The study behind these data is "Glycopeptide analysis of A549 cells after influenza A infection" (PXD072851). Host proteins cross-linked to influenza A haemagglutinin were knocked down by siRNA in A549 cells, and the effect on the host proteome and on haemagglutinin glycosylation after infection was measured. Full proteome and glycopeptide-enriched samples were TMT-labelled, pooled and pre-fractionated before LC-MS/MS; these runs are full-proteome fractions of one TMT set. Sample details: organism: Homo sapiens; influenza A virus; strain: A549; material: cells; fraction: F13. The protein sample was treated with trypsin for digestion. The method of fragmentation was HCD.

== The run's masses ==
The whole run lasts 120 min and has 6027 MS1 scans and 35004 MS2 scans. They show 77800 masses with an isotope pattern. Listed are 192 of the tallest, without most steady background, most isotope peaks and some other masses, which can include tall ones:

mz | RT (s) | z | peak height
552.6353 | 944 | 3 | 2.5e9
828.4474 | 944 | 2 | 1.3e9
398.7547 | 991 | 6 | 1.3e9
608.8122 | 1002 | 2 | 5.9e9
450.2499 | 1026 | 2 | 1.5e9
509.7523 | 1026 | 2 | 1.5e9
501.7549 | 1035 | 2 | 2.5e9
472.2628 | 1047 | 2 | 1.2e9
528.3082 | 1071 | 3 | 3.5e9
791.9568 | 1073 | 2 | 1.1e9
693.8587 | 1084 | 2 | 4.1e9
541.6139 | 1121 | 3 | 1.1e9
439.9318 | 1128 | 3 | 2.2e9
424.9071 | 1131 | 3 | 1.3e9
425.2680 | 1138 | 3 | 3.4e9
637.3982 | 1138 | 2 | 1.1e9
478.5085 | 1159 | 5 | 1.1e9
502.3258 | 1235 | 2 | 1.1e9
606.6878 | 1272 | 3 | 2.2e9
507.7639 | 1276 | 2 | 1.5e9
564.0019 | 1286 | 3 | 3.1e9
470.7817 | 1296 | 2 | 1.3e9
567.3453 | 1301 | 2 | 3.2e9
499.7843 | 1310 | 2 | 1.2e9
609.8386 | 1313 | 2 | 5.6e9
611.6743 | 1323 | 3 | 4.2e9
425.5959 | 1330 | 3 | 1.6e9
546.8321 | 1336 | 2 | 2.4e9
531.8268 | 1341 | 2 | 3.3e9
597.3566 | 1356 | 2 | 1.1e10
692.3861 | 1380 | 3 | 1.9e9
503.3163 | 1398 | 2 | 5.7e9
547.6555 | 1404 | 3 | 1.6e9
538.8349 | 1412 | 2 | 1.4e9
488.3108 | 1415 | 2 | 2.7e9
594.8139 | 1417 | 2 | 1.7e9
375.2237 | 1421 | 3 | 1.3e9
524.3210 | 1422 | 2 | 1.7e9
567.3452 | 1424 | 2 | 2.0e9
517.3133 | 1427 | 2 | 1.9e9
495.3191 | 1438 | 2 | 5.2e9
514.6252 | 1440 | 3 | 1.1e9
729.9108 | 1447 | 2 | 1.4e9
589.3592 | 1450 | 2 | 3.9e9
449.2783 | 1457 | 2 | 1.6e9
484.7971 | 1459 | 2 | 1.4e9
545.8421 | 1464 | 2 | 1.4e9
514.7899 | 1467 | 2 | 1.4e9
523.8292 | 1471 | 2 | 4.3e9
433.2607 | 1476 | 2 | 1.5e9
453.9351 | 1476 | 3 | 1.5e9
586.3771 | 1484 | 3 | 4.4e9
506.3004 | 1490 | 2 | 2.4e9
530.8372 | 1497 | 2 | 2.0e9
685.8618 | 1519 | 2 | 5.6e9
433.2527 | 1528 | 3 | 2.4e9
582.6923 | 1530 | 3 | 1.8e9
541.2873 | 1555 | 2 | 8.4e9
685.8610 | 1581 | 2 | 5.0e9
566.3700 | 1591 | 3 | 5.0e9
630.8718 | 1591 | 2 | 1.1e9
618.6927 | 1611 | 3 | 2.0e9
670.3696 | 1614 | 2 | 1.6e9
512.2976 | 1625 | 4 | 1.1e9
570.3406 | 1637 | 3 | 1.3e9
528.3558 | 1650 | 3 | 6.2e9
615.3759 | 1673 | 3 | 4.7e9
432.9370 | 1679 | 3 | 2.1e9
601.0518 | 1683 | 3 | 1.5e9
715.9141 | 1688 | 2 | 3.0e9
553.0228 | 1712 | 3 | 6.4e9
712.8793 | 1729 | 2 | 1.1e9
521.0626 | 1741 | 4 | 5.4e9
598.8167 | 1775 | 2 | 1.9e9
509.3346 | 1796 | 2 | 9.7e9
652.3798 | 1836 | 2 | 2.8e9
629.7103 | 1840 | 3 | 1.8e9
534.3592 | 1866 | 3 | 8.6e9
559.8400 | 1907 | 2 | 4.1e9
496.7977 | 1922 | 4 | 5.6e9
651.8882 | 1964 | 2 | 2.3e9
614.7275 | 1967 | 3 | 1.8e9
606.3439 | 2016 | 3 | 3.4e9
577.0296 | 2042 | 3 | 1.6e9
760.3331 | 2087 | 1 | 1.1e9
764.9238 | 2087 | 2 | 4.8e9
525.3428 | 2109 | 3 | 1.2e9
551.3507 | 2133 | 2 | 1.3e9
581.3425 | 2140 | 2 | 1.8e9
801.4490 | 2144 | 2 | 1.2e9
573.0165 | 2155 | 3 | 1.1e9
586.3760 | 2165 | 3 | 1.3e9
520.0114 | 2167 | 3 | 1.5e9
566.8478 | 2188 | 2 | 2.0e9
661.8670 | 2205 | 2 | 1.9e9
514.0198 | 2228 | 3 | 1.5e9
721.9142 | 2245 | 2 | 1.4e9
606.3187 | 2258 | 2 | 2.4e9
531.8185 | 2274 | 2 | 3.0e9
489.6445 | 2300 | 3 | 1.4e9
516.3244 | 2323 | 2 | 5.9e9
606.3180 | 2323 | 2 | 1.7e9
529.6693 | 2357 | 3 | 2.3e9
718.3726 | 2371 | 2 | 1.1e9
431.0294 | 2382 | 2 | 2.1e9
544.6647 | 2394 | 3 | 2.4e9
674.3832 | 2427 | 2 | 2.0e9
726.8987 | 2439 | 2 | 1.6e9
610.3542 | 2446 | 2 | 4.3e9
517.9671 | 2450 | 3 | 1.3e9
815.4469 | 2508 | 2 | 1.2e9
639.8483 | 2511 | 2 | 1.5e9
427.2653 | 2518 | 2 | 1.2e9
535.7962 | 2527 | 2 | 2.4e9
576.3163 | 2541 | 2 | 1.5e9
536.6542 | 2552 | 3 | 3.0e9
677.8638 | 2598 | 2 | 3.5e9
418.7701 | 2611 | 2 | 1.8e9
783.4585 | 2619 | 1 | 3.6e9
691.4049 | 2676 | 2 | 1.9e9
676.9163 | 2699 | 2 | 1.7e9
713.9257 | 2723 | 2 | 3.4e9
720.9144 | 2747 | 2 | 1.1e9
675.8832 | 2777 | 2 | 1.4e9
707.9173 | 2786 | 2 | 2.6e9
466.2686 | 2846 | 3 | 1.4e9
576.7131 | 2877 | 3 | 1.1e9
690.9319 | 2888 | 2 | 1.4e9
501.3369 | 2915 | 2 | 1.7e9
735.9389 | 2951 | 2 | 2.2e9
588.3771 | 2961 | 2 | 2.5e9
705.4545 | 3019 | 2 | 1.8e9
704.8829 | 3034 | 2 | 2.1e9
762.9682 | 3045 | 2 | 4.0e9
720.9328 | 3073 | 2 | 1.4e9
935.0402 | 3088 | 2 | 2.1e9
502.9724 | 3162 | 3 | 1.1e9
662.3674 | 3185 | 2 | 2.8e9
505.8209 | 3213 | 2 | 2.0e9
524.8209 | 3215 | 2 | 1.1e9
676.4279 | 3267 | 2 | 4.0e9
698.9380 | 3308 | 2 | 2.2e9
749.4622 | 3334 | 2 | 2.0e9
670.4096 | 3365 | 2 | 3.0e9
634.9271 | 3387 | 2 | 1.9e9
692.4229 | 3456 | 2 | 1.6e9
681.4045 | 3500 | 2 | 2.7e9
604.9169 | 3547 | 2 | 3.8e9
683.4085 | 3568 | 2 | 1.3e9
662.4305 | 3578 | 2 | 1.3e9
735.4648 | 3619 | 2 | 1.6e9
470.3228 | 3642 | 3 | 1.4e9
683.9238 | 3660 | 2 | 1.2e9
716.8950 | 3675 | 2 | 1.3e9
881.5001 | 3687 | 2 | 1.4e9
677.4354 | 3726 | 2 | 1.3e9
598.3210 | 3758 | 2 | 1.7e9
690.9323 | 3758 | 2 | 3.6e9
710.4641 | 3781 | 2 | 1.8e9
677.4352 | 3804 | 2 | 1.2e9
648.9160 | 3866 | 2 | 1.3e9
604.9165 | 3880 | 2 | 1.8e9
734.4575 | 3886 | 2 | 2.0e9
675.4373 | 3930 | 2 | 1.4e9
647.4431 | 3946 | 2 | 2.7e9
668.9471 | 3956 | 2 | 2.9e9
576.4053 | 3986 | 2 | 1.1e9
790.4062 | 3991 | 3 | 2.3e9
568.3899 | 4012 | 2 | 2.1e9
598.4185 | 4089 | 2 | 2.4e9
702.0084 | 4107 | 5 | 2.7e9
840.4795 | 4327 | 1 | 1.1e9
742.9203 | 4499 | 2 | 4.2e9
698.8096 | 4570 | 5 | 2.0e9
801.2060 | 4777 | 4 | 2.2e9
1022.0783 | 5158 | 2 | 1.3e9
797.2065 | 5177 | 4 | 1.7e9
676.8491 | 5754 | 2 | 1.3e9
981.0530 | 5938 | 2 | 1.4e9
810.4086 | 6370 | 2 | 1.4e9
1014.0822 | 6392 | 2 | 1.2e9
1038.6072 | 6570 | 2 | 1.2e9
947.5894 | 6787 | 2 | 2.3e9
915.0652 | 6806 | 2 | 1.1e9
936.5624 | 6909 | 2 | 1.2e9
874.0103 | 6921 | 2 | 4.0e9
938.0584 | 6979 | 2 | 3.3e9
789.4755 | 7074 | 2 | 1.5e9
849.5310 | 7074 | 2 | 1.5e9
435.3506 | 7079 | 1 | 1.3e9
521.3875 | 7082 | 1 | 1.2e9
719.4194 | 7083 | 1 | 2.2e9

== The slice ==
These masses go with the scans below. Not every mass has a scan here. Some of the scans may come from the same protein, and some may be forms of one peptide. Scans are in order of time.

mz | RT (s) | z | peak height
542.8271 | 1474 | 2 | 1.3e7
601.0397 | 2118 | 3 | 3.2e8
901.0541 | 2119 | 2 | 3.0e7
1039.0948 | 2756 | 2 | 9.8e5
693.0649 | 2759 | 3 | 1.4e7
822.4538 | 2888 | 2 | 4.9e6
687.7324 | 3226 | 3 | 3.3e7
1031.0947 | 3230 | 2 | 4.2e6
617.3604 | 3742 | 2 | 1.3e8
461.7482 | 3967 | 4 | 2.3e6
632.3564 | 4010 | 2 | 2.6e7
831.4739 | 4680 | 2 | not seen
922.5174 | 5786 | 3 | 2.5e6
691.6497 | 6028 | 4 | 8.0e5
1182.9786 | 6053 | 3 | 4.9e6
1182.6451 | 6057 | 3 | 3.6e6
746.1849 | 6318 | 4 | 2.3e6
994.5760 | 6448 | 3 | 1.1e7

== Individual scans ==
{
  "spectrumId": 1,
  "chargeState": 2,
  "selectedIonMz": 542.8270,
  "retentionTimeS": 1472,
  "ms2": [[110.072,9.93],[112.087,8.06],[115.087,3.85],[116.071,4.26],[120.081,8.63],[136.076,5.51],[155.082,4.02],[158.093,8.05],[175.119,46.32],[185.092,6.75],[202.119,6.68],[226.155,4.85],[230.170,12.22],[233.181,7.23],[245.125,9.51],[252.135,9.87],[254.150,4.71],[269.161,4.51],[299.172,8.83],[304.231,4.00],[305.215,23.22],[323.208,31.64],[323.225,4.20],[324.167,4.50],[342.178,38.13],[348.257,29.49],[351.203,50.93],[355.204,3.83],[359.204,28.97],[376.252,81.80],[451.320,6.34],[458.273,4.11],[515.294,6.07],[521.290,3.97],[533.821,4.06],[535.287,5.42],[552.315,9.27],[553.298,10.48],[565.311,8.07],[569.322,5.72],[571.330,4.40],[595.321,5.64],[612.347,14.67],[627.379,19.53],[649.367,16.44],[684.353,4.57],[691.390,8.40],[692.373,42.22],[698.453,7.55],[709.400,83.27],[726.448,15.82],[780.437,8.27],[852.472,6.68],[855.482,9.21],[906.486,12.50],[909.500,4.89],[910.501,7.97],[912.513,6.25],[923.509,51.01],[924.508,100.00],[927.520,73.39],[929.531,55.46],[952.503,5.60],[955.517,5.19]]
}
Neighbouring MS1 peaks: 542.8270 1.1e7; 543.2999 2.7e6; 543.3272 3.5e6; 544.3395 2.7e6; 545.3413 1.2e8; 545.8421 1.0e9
Annotation:
175.119 → y1 +R
359.204 → y3 +PS
458.273 → y4 +V
515.294 → y5 +G
612.347 → y6 +P
709.400 → y7 +P
355.204 → y7++
376.252 → b1 +(tmtpro)-A
627.379 → b4 +PPG
726.448 → b5 +V
158.093 → y1-NH3
245.125 → y2-NH3
342.178 → y3-NH3
595.321 → y6-NH3
691.390 → y7-H2O
692.373 → y7-NH3
348.257 → a1
698.453 → a5
533.821 → p-H2O++
155.082 → PG internal
185.092 → PS internal
252.135 → PPG internal
254.150 → PGV internal
351.203 → PPGV internal
535.287 → PPGVPS internal
112.087 → imm R-NH3
305.215 → intact tag
Candidate: (tmtpro)-APPGVPSR [confident, 99%]
From: Dynamin-1 (DNM1, Q05193)

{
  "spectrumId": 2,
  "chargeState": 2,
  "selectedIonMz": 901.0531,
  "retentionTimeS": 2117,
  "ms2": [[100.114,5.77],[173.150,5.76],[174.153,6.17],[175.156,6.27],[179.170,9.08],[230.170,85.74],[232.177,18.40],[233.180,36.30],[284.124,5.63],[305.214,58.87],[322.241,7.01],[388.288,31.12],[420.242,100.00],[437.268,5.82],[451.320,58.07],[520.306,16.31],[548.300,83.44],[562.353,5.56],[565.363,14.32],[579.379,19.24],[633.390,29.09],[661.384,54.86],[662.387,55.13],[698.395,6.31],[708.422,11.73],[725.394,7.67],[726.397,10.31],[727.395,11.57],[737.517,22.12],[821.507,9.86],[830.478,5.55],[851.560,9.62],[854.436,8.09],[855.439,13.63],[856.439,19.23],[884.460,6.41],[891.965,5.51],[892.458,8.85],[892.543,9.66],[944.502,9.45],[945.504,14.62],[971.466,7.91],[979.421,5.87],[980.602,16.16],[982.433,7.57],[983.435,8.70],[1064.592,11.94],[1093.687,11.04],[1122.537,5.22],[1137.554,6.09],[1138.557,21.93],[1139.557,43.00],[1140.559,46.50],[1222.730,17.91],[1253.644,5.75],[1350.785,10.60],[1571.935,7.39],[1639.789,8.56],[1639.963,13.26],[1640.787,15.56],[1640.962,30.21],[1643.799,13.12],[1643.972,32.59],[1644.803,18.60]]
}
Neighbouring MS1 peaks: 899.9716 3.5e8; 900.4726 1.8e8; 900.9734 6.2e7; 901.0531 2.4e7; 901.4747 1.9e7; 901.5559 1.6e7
Annotation:
451.320 → y1 +K(tmtpro)
579.379 → y2 +Q
708.422 → y3 +E
821.507 → y4 +L
1064.592 → y6 +NE
737.517 → b1 +(tmtpro)-K(tmtpro)
851.560 → b2 +N
980.602 → b3 +E
1093.687 → b4 +L
1222.730 → b5 +E
1350.785 → b6 +Q
562.353 → y2-NH3
892.543 → p-NH3++
305.214 → intact tag
Candidate: (tmtpro)-K(tmtpro)NELEQK(tmtpro) [confident, 99%]
From: 26S proteasome non-ATPase regulatory subunit 14 (PSMD14, O00487)
Another precursor seems to contribute: (tmtpro)-DQLPADEC(cam)NK(tmtpro), 2+, precursor 899.47. Ions: b2 548.300, y2 565.363, b3 661.384, y3 725.394, y4 854.436, b6 944.502, y7 1137.554

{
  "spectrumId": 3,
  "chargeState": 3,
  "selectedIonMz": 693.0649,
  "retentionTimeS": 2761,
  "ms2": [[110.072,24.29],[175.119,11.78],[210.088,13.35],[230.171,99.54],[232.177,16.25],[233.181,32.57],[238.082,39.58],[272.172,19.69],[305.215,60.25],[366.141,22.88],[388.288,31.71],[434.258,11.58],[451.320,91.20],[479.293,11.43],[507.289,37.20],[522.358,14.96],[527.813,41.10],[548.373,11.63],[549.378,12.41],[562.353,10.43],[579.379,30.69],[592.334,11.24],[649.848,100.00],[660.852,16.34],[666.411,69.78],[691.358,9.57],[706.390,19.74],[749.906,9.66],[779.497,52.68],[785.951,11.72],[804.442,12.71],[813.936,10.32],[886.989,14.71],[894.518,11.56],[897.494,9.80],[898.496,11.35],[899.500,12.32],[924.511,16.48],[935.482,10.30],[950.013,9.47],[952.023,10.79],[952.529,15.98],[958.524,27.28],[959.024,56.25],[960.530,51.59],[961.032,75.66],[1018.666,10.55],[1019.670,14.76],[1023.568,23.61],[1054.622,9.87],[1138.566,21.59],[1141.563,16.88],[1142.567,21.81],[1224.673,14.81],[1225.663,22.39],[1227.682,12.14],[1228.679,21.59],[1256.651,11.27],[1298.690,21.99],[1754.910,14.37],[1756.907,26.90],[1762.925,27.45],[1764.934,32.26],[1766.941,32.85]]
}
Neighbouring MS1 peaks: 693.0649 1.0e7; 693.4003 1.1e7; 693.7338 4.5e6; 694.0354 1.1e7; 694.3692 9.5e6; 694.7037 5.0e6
Annotation:
451.320 → y1 +K(tmtpro)
579.379 → y2 +Q
666.411 → y3 +S
779.497 → y4 +I
894.518 → y5 +D
1023.568 → y6 +E
785.951 → y8++ +K(tmtpro)D
507.289 → b1 +(tmtpro)-W(ox)
1054.622 → b3 +K(tmtpro)D
527.813 → b3++
592.334 → b4++ +E
1298.690 → b5 +D
649.848 → b5++
706.390 → b6++ +I
749.906 → b7++ +S
813.936 → b8++ +Q
562.353 → y2-NH3
479.293 → a1
305.215 → intact tag
Candidate: (tmtpro)-W(ox)K(tmtpro)DEDISQK(tmtpro) [probable, 90%]
From: Holocytochrome c-type synthase (HCCS, P53701)

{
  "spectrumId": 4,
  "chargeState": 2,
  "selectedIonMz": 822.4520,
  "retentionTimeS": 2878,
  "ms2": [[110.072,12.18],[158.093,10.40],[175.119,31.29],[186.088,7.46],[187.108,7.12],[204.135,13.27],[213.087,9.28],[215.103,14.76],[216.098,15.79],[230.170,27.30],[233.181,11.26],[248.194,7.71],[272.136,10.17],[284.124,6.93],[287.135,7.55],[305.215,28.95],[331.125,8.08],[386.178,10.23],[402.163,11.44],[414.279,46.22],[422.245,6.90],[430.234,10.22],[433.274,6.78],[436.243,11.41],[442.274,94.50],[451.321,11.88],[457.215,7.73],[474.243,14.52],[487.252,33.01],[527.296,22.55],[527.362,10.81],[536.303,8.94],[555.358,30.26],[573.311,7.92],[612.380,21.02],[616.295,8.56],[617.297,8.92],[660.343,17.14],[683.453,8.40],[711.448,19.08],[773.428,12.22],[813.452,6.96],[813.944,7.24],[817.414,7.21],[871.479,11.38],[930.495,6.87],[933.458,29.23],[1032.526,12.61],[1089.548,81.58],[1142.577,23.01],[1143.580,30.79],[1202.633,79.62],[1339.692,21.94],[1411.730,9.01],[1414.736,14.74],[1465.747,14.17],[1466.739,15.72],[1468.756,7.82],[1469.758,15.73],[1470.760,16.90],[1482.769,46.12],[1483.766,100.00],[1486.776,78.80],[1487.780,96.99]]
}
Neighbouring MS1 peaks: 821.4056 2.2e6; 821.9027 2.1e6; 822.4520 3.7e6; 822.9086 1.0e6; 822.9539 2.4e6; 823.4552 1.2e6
Annotation:
175.119 → y1 +R
474.243 → y4 +ANN
573.311 → y5 +V
660.343 → y6 +S
773.428 → y7 +I
933.458 → y8 +C(cam)
1032.526 → y9 +V
1089.548 → y10 +G
1202.633 → y11 +L
442.274 → b1 +(tmtpro)-H
555.358 → b2 +L
612.380 → b3 +G
711.448 → b4 +V
871.479 → b5 +C(cam)
536.303 → b7++ +IS
158.093 → y1-NH3
272.136 → y2-NH3
386.178 → y3-NH3
457.215 → y4-NH3
527.296 → b7-H2O++
414.279 → a1
527.362 → a2
683.453 → a4
813.452 → p-H2O++
813.944 → p-NH3++
186.088 → AN internal
187.108 → SV internal
110.072 → imm H
305.215 → intact tag
Candidate: (tmtpro)-HLGVC(cam)ISVANNR [possible, 60%]; else (tmtpro)-HIGVC(cam)ISVANNR [unlikely, 35%]
Leucine and isoleucine cannot be told apart here.
From: Heterogeneous nuclear ribonucleoprotein R (HNRNPR, O43390) (or a close relative)

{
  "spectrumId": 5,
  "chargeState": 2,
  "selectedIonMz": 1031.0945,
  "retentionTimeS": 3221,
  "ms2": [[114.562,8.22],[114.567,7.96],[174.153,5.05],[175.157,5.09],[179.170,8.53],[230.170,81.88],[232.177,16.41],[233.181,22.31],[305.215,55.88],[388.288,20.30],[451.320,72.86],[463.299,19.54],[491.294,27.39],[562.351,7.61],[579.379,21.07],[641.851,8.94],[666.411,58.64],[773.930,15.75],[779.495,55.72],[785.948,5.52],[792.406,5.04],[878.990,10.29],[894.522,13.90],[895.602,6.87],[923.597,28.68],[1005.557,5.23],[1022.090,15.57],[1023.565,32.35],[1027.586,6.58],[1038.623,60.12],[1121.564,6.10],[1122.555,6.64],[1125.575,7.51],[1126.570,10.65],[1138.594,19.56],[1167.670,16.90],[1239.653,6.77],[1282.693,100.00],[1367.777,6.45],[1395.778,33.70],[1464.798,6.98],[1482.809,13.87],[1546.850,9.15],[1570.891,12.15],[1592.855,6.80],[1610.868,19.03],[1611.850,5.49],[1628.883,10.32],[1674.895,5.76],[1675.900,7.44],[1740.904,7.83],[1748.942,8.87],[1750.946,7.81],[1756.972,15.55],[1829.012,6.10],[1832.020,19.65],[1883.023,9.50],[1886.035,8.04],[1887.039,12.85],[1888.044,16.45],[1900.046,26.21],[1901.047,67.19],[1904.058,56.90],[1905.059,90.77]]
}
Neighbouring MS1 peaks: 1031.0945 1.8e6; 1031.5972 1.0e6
Compared with scan 3, this peptide measures about 16.00 Da lighter. The peaks in common include scan 3's y1, y2, y3, y4, y5, y6 and y8++. Shifted by that mass, divided by the ion's charge: that scan's b1 to 491.294, b3 to 1038.623, b5 to 1282.693, b5++ to 641.851.
Annotation:
451.320 → y1 +K(tmtpro)
579.379 → y2 +Q
666.411 → y3 +S
779.495 → y4 +I
894.522 → y5 +D
1023.565 → y6 +E
1138.594 → y7 +D
1570.891 → y8 +K(tmtpro)
785.948 → y8++
491.294 → b1 +(tmtpro)-W
923.597 → b2 +K(tmtpro)
1038.623 → b3 +D
1167.670 → b4 +E
1282.693 → b5 +D
641.851 → b5++
1395.778 → b6 +I
1482.809 → b7 +S
1610.868 → b8 +Q
562.351 → y2-NH3
1005.557 → y6-H2O
1121.564 → y7-NH3
1464.798 → b7-H2O
1592.855 → b8-H2O
463.299 → a1
895.602 → a2
1367.777 → a6
1022.090 → p-H2O++
792.406 → K(tmtpro)DED internal
305.215 → intact tag
Candidate: (tmtpro)-WK(tmtpro)DEDISQK(tmtpro) [confident, 99%]
From: Holocytochrome c-type synthase (HCCS, P53701)

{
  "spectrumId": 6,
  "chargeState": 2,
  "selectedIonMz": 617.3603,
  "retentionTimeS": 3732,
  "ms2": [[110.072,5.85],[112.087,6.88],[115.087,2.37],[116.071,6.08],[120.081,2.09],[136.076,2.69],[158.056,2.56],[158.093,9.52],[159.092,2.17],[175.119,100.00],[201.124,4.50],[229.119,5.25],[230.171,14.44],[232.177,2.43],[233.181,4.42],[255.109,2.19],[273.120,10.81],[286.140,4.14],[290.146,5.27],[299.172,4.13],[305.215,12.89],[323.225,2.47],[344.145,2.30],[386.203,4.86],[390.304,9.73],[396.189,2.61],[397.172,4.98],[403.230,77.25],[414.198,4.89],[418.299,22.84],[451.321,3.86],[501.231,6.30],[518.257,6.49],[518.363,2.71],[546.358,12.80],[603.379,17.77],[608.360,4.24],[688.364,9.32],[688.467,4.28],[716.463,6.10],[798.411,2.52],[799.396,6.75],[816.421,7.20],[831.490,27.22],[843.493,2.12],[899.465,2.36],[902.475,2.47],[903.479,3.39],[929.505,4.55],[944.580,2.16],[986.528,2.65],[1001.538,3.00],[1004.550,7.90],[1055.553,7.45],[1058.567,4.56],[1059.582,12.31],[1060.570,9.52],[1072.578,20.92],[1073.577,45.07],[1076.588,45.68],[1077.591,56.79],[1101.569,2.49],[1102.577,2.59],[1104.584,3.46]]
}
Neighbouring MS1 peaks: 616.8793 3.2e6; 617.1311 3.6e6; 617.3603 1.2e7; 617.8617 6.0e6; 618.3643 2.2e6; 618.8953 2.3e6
Annotation:
175.119 → y1 +R
290.146 → y2 +D
403.230 → y3 +L
518.257 → y4 +D
688.364 → y6 +GI
816.421 → y7 +Q
418.299 → b1 +(tmtpro)-L
546.358 → b2 +Q
603.379 → b3 +G
716.463 → b4 +I
831.490 → b5 +D
944.580 → b6 +L
158.093 → y1-NH3
273.120 → y2-NH3
386.203 → y3-NH3
501.231 → y4-NH3
798.411 → y7-H2O
799.396 → y7-NH3
390.304 → a1
518.363 → a2
688.467 → a4
608.360 → p-H2O++
201.124 → ID-CO internal
229.119 → ID internal
286.140 → GID internal
299.172 → QGI internal
344.145 → DLD internal
414.198 → QGID internal
112.087 → imm R-NH3
305.215 → intact tag
Candidate: (tmtpro)-LQGIDLDR [confident, 99%]
From: DNA repair protein RAD50 (RAD50, Q92878)

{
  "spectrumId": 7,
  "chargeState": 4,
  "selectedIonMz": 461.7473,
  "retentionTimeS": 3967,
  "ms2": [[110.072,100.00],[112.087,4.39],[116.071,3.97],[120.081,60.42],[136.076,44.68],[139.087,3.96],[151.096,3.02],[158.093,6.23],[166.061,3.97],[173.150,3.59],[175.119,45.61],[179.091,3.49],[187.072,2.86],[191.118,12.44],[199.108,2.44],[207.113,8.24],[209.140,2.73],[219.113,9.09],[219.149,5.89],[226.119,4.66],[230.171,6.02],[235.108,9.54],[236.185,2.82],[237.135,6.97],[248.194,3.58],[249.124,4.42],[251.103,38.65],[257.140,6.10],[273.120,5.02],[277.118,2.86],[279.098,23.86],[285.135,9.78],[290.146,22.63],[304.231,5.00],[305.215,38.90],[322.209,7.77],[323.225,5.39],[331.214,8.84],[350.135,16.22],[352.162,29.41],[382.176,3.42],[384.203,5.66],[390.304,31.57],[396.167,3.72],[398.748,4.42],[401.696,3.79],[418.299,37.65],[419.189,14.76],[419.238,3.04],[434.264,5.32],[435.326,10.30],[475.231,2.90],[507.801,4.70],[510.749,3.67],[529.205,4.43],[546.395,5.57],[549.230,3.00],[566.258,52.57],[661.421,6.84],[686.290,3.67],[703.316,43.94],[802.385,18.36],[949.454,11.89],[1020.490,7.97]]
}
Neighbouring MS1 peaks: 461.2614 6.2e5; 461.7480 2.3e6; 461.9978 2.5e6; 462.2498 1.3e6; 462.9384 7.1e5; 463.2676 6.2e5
Annotation:
175.119 → y1 +R
290.146 → y2 +D
419.189 → y3 +E
566.258 → y4 +F
703.316 → y5 +H
352.162 → y5++
235.108 → y5+++
802.385 → y6 +V
401.696 → y6++
949.454 → y7 +F
475.231 → y7++
1020.490 → y8 +A
510.749 → y8++
546.395 → b2 +LK(tmtpro)
661.421 → b3 +D
331.214 → b3++
158.093 → y1-NH3
273.120 → y2-NH3
549.230 → y4-NH3
686.290 → y5-NH3
322.209 → b3-H2O++
191.118 → AF-CO internal
209.140 → VH-CO internal
219.113 → AF internal
237.135 → VH internal
249.124 → FE-CO internal
251.103 → DY-CO internal
257.140 → HF-CO internal
277.118 → FE internal
279.098 → DY internal
285.135 → HF internal
350.135 → DYA internal
382.176 → YAF internal
384.203 → FVH internal
529.205 → HFED internal
110.072 → imm H
112.087 → imm R-NH3
120.081 → imm F
136.076 → imm Y
305.215 → intact tag
Candidate: LK(tmtpro)DYAFVHFEDR [confident, 99%]
From: Heterogeneous nuclear ribonucleoprotein R (HNRNPR, O43390)

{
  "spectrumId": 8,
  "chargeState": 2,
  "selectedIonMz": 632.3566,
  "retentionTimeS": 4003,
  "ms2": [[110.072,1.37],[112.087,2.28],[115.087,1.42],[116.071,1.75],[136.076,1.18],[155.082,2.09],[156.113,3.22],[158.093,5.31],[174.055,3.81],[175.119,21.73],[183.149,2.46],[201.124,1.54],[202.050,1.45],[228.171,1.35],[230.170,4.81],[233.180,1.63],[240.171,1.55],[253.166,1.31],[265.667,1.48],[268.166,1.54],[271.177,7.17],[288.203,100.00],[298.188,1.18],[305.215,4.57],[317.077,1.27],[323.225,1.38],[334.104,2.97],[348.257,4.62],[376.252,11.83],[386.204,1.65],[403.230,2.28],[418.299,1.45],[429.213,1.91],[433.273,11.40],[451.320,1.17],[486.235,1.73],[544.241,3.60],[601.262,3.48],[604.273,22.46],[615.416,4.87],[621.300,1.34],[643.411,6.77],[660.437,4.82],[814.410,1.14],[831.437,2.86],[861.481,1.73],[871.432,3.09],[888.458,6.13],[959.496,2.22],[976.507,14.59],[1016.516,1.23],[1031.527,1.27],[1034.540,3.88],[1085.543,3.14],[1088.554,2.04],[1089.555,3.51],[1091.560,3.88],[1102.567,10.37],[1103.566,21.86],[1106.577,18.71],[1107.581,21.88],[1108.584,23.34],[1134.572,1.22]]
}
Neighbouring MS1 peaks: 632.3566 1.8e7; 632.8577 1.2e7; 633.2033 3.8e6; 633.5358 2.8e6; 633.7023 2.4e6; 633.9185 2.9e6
Annotation:
175.119 → y1 +R
288.203 → y2 +L
403.230 → y3 +D
621.300 → y4 +W(diox)
831.437 → y6 +PI
888.458 → y7 +G
376.252 → b1 +(tmtpro)-A
433.273 → b2 +G
643.411 → b4 +PI
861.481 → b5 +W(diox)
976.507 → b6 +D
158.093 → y1-NH3
271.177 → y2-NH3
386.204 → y3-NH3
604.273 → y4-NH3
814.410 → y6-NH3
871.432 → y7-NH3
348.257 → a1
615.416 → a4
155.082 → GP internal
268.166 → GPI internal
334.104 → W(diox)D internal
429.213 → PIW(diox) internal
486.235 → GPIW(diox) internal
544.241 → PIW(diox)D internal
112.087 → imm R-NH3
305.215 → intact tag
Candidate: (tmtpro)-AGPIW(diox)DLR [probable, 90%]
From: Heterogeneous nuclear ribonucleoprotein R (HNRNPR, O43390) (or a close relative)

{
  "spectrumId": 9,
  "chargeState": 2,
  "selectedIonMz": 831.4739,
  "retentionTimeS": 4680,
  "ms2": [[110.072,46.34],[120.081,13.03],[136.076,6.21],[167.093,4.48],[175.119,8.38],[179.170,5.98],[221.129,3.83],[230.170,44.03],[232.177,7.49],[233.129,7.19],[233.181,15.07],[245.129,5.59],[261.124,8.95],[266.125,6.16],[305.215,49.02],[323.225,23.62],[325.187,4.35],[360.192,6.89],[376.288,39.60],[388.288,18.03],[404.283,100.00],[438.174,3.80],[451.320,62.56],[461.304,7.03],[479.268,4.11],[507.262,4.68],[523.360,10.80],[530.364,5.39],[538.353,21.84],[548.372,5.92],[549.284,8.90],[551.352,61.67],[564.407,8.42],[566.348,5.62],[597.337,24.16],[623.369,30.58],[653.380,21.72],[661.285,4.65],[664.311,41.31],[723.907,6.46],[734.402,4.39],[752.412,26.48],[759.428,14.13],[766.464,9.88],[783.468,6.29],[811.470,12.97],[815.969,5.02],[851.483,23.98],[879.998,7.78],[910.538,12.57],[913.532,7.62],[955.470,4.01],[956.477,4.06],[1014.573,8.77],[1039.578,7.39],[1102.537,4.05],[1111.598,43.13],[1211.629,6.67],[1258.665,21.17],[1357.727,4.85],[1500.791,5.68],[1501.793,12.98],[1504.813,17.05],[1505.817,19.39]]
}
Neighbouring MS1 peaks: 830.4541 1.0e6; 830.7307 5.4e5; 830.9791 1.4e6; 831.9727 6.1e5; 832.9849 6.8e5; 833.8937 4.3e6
Annotation:
451.320 → y1 +K(tmtpro)
566.348 → y2 +D
623.369 → y3 +G
752.412 → y4 +E
851.483 → y5 +V
1111.598 → y7 +PY
1258.665 → y8 +F
404.283 → b1 +(tmtpro)-V
551.352 → b2 +F
811.470 → b4 +PY
910.538 → b5 +V
1039.578 → b6 +E
1211.629 → b8 +GD
734.402 → y4-H2O
376.288 → a1
523.360 → a2
783.468 → a4
233.129 → PY-CO internal
245.129 → FP internal
261.124 → PY internal
360.192 → PYV internal
507.262 → FPYV internal
661.285 → PYVEGD internal
120.081 → imm F
136.076 → imm Y
305.215 → intact tag
Candidate: (tmtpro)-VFPYVEGDK(tmtpro) [confident, 99%]
From: Histone-lysine N-methyltransferase NSD3 (NSD3, Q9BZ95)

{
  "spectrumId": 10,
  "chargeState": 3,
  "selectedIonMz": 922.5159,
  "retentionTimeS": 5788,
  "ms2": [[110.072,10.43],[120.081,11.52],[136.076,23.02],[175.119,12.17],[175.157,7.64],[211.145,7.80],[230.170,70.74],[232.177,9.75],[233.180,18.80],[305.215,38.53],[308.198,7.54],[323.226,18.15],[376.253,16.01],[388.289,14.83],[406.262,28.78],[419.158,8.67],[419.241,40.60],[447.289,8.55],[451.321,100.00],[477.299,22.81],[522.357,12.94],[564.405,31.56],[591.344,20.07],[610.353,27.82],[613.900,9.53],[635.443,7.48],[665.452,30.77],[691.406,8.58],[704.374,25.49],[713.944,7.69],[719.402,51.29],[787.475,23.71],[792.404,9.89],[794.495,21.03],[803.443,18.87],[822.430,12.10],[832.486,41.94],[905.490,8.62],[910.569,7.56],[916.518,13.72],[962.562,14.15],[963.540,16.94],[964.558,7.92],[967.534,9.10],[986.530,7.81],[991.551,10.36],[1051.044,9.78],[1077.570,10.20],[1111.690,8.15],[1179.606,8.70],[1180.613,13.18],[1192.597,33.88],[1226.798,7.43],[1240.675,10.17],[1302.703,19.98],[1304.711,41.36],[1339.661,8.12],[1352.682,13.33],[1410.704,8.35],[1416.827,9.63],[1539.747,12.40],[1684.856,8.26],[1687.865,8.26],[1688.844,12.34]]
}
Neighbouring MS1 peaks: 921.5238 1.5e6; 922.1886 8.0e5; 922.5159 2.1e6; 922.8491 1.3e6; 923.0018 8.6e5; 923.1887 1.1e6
Annotation:
451.321 → y1 +K(tmtpro)
564.405 → y2 +L
665.452 → y3 +T
794.495 → y4 +E
1226.798 → y5 +K(tmtpro)
613.900 → y5++
713.944 → y7++ +AE
787.475 → y8++ +F
967.534 → y11++ +MND
406.262 → b1 +(tmtpro)-T
477.299 → b2 +A
591.344 → b3 +N
719.402 → b4 +Q
832.486 → b5 +L
1077.570 → b7 +MN
1192.597 → b8 +D
1339.661 → b9 +F
1410.704 → b10 +A
1539.747 → b11 +E
986.530 → b12++ +K(tmtpro)
1051.044 → b13++ +E
691.406 → a4
916.518 → p-H2O+++
120.081 → imm F
305.215 → intact tag
Candidate: (tmtpro)-TANQLMNDFAEK(tmtpro)ETLK(tmtpro) [confident, 99%]
From: DNA repair protein RAD50 (RAD50, Q92878)

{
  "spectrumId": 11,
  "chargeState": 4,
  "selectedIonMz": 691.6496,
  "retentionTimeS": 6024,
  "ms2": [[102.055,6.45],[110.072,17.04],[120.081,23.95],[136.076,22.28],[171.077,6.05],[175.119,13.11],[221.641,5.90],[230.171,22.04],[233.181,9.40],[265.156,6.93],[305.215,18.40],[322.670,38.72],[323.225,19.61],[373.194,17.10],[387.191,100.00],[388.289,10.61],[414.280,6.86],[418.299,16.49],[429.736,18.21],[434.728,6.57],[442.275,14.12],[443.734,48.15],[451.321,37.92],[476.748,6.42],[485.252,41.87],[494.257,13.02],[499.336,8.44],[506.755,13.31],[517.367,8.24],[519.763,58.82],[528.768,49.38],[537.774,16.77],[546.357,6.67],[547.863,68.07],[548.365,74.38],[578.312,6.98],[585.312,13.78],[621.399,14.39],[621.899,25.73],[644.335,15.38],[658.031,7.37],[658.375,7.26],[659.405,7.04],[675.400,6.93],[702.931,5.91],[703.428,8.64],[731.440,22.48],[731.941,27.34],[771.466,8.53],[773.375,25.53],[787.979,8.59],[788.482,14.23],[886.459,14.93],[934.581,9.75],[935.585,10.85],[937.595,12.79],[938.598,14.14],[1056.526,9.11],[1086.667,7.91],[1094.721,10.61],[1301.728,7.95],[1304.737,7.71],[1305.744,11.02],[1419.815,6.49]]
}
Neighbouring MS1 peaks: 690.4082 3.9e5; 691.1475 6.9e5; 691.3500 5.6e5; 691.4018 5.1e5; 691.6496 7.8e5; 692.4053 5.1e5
Annotation:
451.321 → y1 +K(tmtpro)
499.336 → y3++ +NK(tmtpro)
1094.721 → y4 +P
547.863 → y4++
621.399 → y5++ +F
702.931 → y6++ +Y
731.440 → y7++ +G
787.979 → y8++ +L
442.275 → b1 +(tmtpro)-H
221.641 → b1++
265.156 → b2++ +S
644.335 → b3 +D
322.670 → b3++
773.375 → b4 +E
387.191 → b4++
886.459 → b5 +L
443.734 → b5++
494.257 → b6++ +T
537.774 → b7++ +S
434.728 → b5-H2O++
485.252 → b6-H2O++
1056.526 → b7-H2O
528.768 → b7-H2O++
585.312 → b8-H2O++
414.280 → a1
102.055 → imm E
110.072 → imm H
120.081 → imm F
136.076 → imm Y
305.215 → intact tag
548.365 → y4++ isotope
621.899 → y5++ isotope
703.428 → y6++ isotope
731.941 → y7++ isotope
788.482 → y8++ isotope
Candidate: (tmtpro)-HSDELTSLLGYFPNK(tmtpro)K(tmtpro) isolated at M+2 [confident, 99%]
From: DNA repair protein RAD50 (RAD50, Q92878)

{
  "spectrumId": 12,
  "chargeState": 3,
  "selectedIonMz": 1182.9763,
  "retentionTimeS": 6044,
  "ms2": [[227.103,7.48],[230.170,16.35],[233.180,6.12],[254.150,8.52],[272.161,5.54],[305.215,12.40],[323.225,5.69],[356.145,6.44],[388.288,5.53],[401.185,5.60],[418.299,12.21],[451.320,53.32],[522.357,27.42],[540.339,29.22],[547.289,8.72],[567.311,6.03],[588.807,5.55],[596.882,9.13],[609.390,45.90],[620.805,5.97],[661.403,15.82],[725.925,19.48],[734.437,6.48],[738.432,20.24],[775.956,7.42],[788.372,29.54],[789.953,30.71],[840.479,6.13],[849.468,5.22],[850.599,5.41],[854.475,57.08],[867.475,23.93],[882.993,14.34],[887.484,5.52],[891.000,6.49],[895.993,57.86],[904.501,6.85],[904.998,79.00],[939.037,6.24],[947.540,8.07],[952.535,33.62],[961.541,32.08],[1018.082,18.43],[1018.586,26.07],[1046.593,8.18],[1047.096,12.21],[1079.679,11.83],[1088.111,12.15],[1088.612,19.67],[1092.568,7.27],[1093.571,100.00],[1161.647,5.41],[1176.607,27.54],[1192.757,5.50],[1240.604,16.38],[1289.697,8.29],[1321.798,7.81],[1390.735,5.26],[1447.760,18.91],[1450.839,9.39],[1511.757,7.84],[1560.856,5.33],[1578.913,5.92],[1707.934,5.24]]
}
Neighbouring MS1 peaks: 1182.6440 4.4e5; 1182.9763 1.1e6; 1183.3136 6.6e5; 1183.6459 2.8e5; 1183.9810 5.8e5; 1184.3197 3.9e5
Annotation:
451.320 → y1 +K(tmtpro)
522.357 → y2 +A
609.390 → y3 +S
738.432 → y4 +E
867.475 → y5 +E
1093.571 → y7 +PE
547.289 → y7++
1240.604 → y8 +M(ox)
620.805 → y8++
1511.757 → y11 +GTI
418.299 → b1 +(tmtpro)-L
850.599 → b2 +K(tmtpro)
1079.679 → b4 +ND
540.339 → b4++
1192.757 → b5 +I
596.882 → b5++
1321.798 → b6 +E
661.403 → b6++
1450.839 → b7 +E
725.925 → b7++
1578.913 → b8 +Q
789.953 → b8++
1707.934 → b9 +E
854.475 → b9++
904.998 → b10++ +T
961.541 → b11++ +L
1018.082 → b12++ +L
1046.593 → b13++ +G
849.468 → y5-H2O
1176.607 → y8-CH4SO
588.807 → y8-CH4SO++
1289.697 → y9-CH4SO
1390.735 → y10-CH4SO
1447.760 → y11-CH4SO
895.993 → b10-H2O++
952.535 → b11-H2O++
1088.111 → b14-H2O++
1088.612 → b14-NH3++
227.103 → PE internal
254.150 → LGT-H2O internal
272.161 → LGT internal
356.145 → PEE internal
305.215 → intact tag
1018.586 → b12++ isotope
1047.096 → b13++ isotope
Candidate: (tmtpro)-LK(tmtpro)NDIEEQETLLGTIM(ox)PEEESAK(tmtpro) isolated at M+1 [confident, 99%]
From: DNA repair protein RAD50 (RAD50, Q92878)

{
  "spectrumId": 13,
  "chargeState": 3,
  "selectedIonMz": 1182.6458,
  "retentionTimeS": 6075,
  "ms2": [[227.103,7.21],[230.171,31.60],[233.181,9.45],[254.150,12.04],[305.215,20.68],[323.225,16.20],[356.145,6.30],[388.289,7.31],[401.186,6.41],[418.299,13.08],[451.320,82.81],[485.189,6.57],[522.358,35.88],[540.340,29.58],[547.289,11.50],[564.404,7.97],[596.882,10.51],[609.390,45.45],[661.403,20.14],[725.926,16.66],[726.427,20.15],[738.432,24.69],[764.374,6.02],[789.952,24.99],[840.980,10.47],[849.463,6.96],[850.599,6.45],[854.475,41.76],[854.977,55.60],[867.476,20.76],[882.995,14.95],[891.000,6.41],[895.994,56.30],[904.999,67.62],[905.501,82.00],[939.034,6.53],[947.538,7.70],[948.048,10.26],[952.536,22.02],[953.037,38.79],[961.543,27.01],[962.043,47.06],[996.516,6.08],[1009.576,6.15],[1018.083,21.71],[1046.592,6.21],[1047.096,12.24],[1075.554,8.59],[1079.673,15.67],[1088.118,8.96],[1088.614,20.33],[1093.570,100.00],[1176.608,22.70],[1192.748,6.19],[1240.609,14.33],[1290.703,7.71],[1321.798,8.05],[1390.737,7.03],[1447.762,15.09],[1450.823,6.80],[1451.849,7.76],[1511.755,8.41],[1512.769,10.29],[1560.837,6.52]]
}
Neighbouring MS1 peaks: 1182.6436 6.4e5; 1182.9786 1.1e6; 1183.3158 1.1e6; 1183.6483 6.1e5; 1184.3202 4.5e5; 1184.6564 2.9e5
Annotation:
451.320 → y1 +K(tmtpro)
522.358 → y2 +A
609.390 → y3 +S
738.432 → y4 +E
867.476 → y5 +E
996.516 → y6 +E
1093.570 → y7 +P
547.289 → y7++
1240.609 → y8 +M(ox)
1511.755 → y11 +GTI
418.299 → b1 +(tmtpro)-L
850.599 → b2 +K(tmtpro)
1079.673 → b4 +ND
540.340 → b4++
1192.748 → b5 +I
596.882 → b5++
1321.798 → b6 +E
661.403 → b6++
725.926 → b7++ +E
789.952 → b8++ +Q
854.475 → b9++ +E
904.999 → b10++ +T
961.543 → b11++ +L
1018.083 → b12++ +L
1046.592 → b13++ +G
849.463 → y5-H2O
1075.554 → y7-H2O
1176.608 → y8-CH4SO
1390.737 → y10-CH4SO
1447.762 → y11-CH4SO
1560.837 → y12-CH4SO
895.994 → b10-H2O++
952.536 → b11-H2O++
1009.576 → b12-NH3++
1088.118 → b14-H2O++
1088.614 → b14-NH3++
227.103 → PE internal
356.145 → PEE internal
485.189 → PEEE internal
305.215 → intact tag
726.427 → b7++ isotope
854.977 → b9++ isotope
905.501 → b10++ isotope
953.037 → b11-H2O++ isotope
962.043 → b11++ isotope
1047.096 → b13++ isotope
1512.769 → y11 isotope
Candidate: (tmtpro)-LK(tmtpro)NDIEEQETLLGTIM(ox)PEEESAK(tmtpro) [confident, 99%]
From: DNA repair protein RAD50 (RAD50, Q92878)

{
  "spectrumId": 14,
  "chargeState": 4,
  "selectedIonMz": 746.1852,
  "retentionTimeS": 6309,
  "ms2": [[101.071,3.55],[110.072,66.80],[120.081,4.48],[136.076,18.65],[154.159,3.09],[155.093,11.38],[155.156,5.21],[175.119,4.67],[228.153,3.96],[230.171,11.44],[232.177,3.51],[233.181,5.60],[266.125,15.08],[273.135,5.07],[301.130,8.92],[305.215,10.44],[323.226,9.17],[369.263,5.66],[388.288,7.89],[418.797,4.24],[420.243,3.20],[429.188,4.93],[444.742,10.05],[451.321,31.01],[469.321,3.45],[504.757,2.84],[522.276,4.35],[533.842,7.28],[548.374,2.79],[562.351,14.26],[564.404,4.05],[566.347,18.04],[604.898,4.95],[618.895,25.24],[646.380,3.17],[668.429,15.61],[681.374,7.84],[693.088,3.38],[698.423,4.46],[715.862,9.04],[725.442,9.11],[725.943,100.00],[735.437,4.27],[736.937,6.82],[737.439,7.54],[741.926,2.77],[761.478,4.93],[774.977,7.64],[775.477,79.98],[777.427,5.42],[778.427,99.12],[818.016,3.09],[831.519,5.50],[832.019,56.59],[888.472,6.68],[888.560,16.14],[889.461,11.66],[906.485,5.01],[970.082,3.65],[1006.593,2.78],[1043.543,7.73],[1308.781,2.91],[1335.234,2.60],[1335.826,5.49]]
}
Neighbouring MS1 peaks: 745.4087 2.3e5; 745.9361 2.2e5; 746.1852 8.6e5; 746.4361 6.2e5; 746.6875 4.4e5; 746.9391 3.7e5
Annotation:
451.321 → y1 +K(tmtpro)
566.347 → y2 +D
681.374 → y3 +D
778.427 → y4 +P
906.485 → y5 +Q
1043.543 → y6 +H
522.276 → y6++
369.263 → b1++ +(tmtpro)-K(tmtpro)
418.797 → b2++ +V
469.321 → b3++ +T
533.842 → b4++ +E
562.351 → b5++ +G
618.895 → b6++ +L
668.429 → b7++ +V
725.943 → b8++ +D
775.477 → b9++ +V
832.019 → b10++ +I
888.560 → b11++ +L
735.437 → b14+++ +YHQ
888.472 → y5-H2O
889.461 → y5-NH3
444.742 → y5-H2O++
741.926 → p-NH3++++
266.125 → HQ internal
273.135 → YH-CO internal
301.130 → YH internal
429.188 → YHQ internal
101.071 → imm Q
110.072 → imm H
136.076 → imm Y
305.215 → intact tag
Candidate: (tmtpro)-K(tmtpro)VTEGLVDVILYHQPDDK(tmtpro) [confident, 99%]
From: Heterogeneous nuclear ribonucleoprotein R (HNRNPR, O43390)

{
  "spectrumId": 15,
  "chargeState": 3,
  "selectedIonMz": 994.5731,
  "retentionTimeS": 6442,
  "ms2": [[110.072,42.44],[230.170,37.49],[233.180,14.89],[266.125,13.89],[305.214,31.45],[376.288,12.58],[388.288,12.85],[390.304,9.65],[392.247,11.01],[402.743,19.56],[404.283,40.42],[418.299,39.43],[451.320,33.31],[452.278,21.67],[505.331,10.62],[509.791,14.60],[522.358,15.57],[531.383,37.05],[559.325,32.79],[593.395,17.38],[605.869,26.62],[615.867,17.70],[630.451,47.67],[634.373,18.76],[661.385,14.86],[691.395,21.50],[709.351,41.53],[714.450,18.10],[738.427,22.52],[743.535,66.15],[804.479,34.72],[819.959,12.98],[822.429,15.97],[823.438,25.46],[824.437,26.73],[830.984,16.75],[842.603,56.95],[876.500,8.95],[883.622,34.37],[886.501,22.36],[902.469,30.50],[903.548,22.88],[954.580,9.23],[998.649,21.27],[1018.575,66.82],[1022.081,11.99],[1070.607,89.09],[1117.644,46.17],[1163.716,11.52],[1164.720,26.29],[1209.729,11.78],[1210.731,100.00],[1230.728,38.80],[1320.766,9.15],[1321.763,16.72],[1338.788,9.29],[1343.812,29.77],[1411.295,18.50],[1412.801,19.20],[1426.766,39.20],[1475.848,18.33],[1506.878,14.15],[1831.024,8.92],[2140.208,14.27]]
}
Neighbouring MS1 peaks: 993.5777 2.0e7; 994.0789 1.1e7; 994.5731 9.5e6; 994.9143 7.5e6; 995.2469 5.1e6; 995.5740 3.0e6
Annotation:
451.320 → y1 +K(tmtpro)
883.622 → y2 +K(tmtpro)
998.649 → y3 +D
1210.731 → y5 +PD
605.869 → y5++
1338.788 → y6 +Q
1475.848 → y7 +H
738.427 → y7++
819.959 → y8++ +Y
876.500 → y9++ +L
404.283 → b1 +(tmtpro)-V
505.331 → b2 +T
634.373 → b3 +E
691.395 → b4 +G
804.479 → b5 +L
903.548 → b6 +V
1018.575 → b7 +D
1117.644 → b8 +V
1230.728 → b9 +I
1343.812 → b10 +L
1506.878 → b11 +Y
886.501 → b13++ +HQ
1320.766 → y6-H2O
1321.763 → y6-NH3
661.385 → y6-NH3++
376.288 → a1
266.125 → HQ internal
110.072 → imm H
305.214 → intact tag
Candidate: (tmtpro)-VTEGLVDVILYHQPDDK(tmtpro)K(tmtpro) [confident, 99%]
From: Heterogeneous nuclear ribonucleoprotein R (HNRNPR, O43390)

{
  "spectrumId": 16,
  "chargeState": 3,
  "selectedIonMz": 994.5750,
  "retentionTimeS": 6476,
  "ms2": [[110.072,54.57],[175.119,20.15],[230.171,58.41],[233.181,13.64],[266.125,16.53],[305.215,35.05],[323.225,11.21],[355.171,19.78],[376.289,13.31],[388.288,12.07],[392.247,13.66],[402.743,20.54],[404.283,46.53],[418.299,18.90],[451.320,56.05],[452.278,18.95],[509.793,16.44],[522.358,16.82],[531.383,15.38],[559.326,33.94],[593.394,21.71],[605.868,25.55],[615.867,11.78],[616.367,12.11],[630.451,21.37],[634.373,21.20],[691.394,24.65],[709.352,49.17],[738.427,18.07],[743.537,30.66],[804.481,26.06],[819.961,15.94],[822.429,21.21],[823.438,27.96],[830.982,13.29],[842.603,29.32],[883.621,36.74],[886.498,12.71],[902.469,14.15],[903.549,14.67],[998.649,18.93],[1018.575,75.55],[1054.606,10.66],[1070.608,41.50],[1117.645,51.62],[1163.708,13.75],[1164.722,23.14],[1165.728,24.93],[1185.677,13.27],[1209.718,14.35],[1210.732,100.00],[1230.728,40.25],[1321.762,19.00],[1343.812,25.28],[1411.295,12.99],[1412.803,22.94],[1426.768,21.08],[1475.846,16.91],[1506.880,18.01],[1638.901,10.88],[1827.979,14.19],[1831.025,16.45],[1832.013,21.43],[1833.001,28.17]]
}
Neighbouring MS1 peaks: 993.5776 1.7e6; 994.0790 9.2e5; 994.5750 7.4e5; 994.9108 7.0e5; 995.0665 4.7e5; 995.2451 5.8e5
The same precursor as scan 15. The peaks in common include that scan's y1, y2, y3, y5, y5++, y7, y7++ and y8++.
Annotation:
451.320 → y1 +K(tmtpro)
883.621 → y2 +K(tmtpro)
998.649 → y3 +D
1210.732 → y5 +PD
605.868 → y5++
1475.846 → y7 +HQ
738.427 → y7++
1638.901 → y8 +Y
819.961 → y8++
404.283 → b1 +(tmtpro)-V
634.373 → b3 +TE
691.394 → b4 +G
804.481 → b5 +L
903.549 → b6 +V
1018.575 → b7 +D
1117.645 → b8 +V
1230.728 → b9 +I
1343.812 → b10 +L
1506.880 → b11 +Y
886.498 → b13++ +HQ
1321.762 → y6-NH3
616.367 → b3-H2O
376.289 → a1
266.125 → HQ internal
110.072 → imm H
305.215 → intact tag
Candidate: (tmtpro)-VTEGLVDVILYHQPDDK(tmtpro)K(tmtpro) [confident, 99%]
From: Heterogeneous nuclear ribonucleoprotein R (HNRNPR, O43390)

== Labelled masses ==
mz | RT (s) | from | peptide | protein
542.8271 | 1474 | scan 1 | (tmtpro)-APPGVPSR | DNM1
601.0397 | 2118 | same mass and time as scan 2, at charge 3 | (tmtpro)-K(tmtpro)NELEQK(tmtpro) | PSMD14
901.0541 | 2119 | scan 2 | (tmtpro)-K(tmtpro)NELEQK(tmtpro) | PSMD14
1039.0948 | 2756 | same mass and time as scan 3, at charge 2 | (tmtpro)-W(ox)K(tmtpro)DEDISQK(tmtpro) | HCCS
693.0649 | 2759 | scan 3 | (tmtpro)-W(ox)K(tmtpro)DEDISQK(tmtpro) | HCCS
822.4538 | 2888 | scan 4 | (tmtpro)-HLGVC(cam)ISVANNR (I or L uncertain) | HNRNPR (or a close relative)
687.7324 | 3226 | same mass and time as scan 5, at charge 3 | (tmtpro)-WK(tmtpro)DEDISQK(tmtpro) | HCCS
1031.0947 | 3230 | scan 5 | (tmtpro)-WK(tmtpro)DEDISQK(tmtpro) | HCCS
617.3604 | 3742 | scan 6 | (tmtpro)-LQGIDLDR | RAD50
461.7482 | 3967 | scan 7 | LK(tmtpro)DYAFVHFEDR | HNRNPR
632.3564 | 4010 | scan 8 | (tmtpro)-AGPIW(diox)DLR | HNRNPR (or a close relative)
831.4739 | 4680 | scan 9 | (tmtpro)-VFPYVEGDK(tmtpro) | NSD3
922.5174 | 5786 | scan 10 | (tmtpro)-TANQLMNDFAEK(tmtpro)ETLK(tmtpro) | RAD50
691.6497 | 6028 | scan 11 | (tmtpro)-HSDELTSLLGYFPNK(tmtpro)K(tmtpro) isolated at M+2 | RAD50
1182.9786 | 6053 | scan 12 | (tmtpro)-LK(tmtpro)NDIEEQETLLGTIM(ox)PEEESAK(tmtpro) isolated at M+1 | RAD50
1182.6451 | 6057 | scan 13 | (tmtpro)-LK(tmtpro)NDIEEQETLLGTIM(ox)PEEESAK(tmtpro) | RAD50
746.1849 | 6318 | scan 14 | (tmtpro)-K(tmtpro)VTEGLVDVILYHQPDDK(tmtpro) | HNRNPR
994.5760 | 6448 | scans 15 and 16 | (tmtpro)-VTEGLVDVILYHQPDDK(tmtpro)K(tmtpro) | HNRNPR

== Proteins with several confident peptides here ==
- Scans 4, 7, 8, 14, 15 and 16: 5 peptides of Heterogeneous nuclear ribonucleoprotein R (HNRNPR, O43390). These scans cover residues 188-195, 236-247, 268-286 and 373-384 of its 633 residues. 2 of the peptides could also come from a close relative.
- Scans 6, 10, 11, 12 and 13: 4 peptides of DNA repair protein RAD50 (RAD50, Q92878). These scans cover residues 410-425, 559-574, 764-786 and 816-823 of its 1312 residues.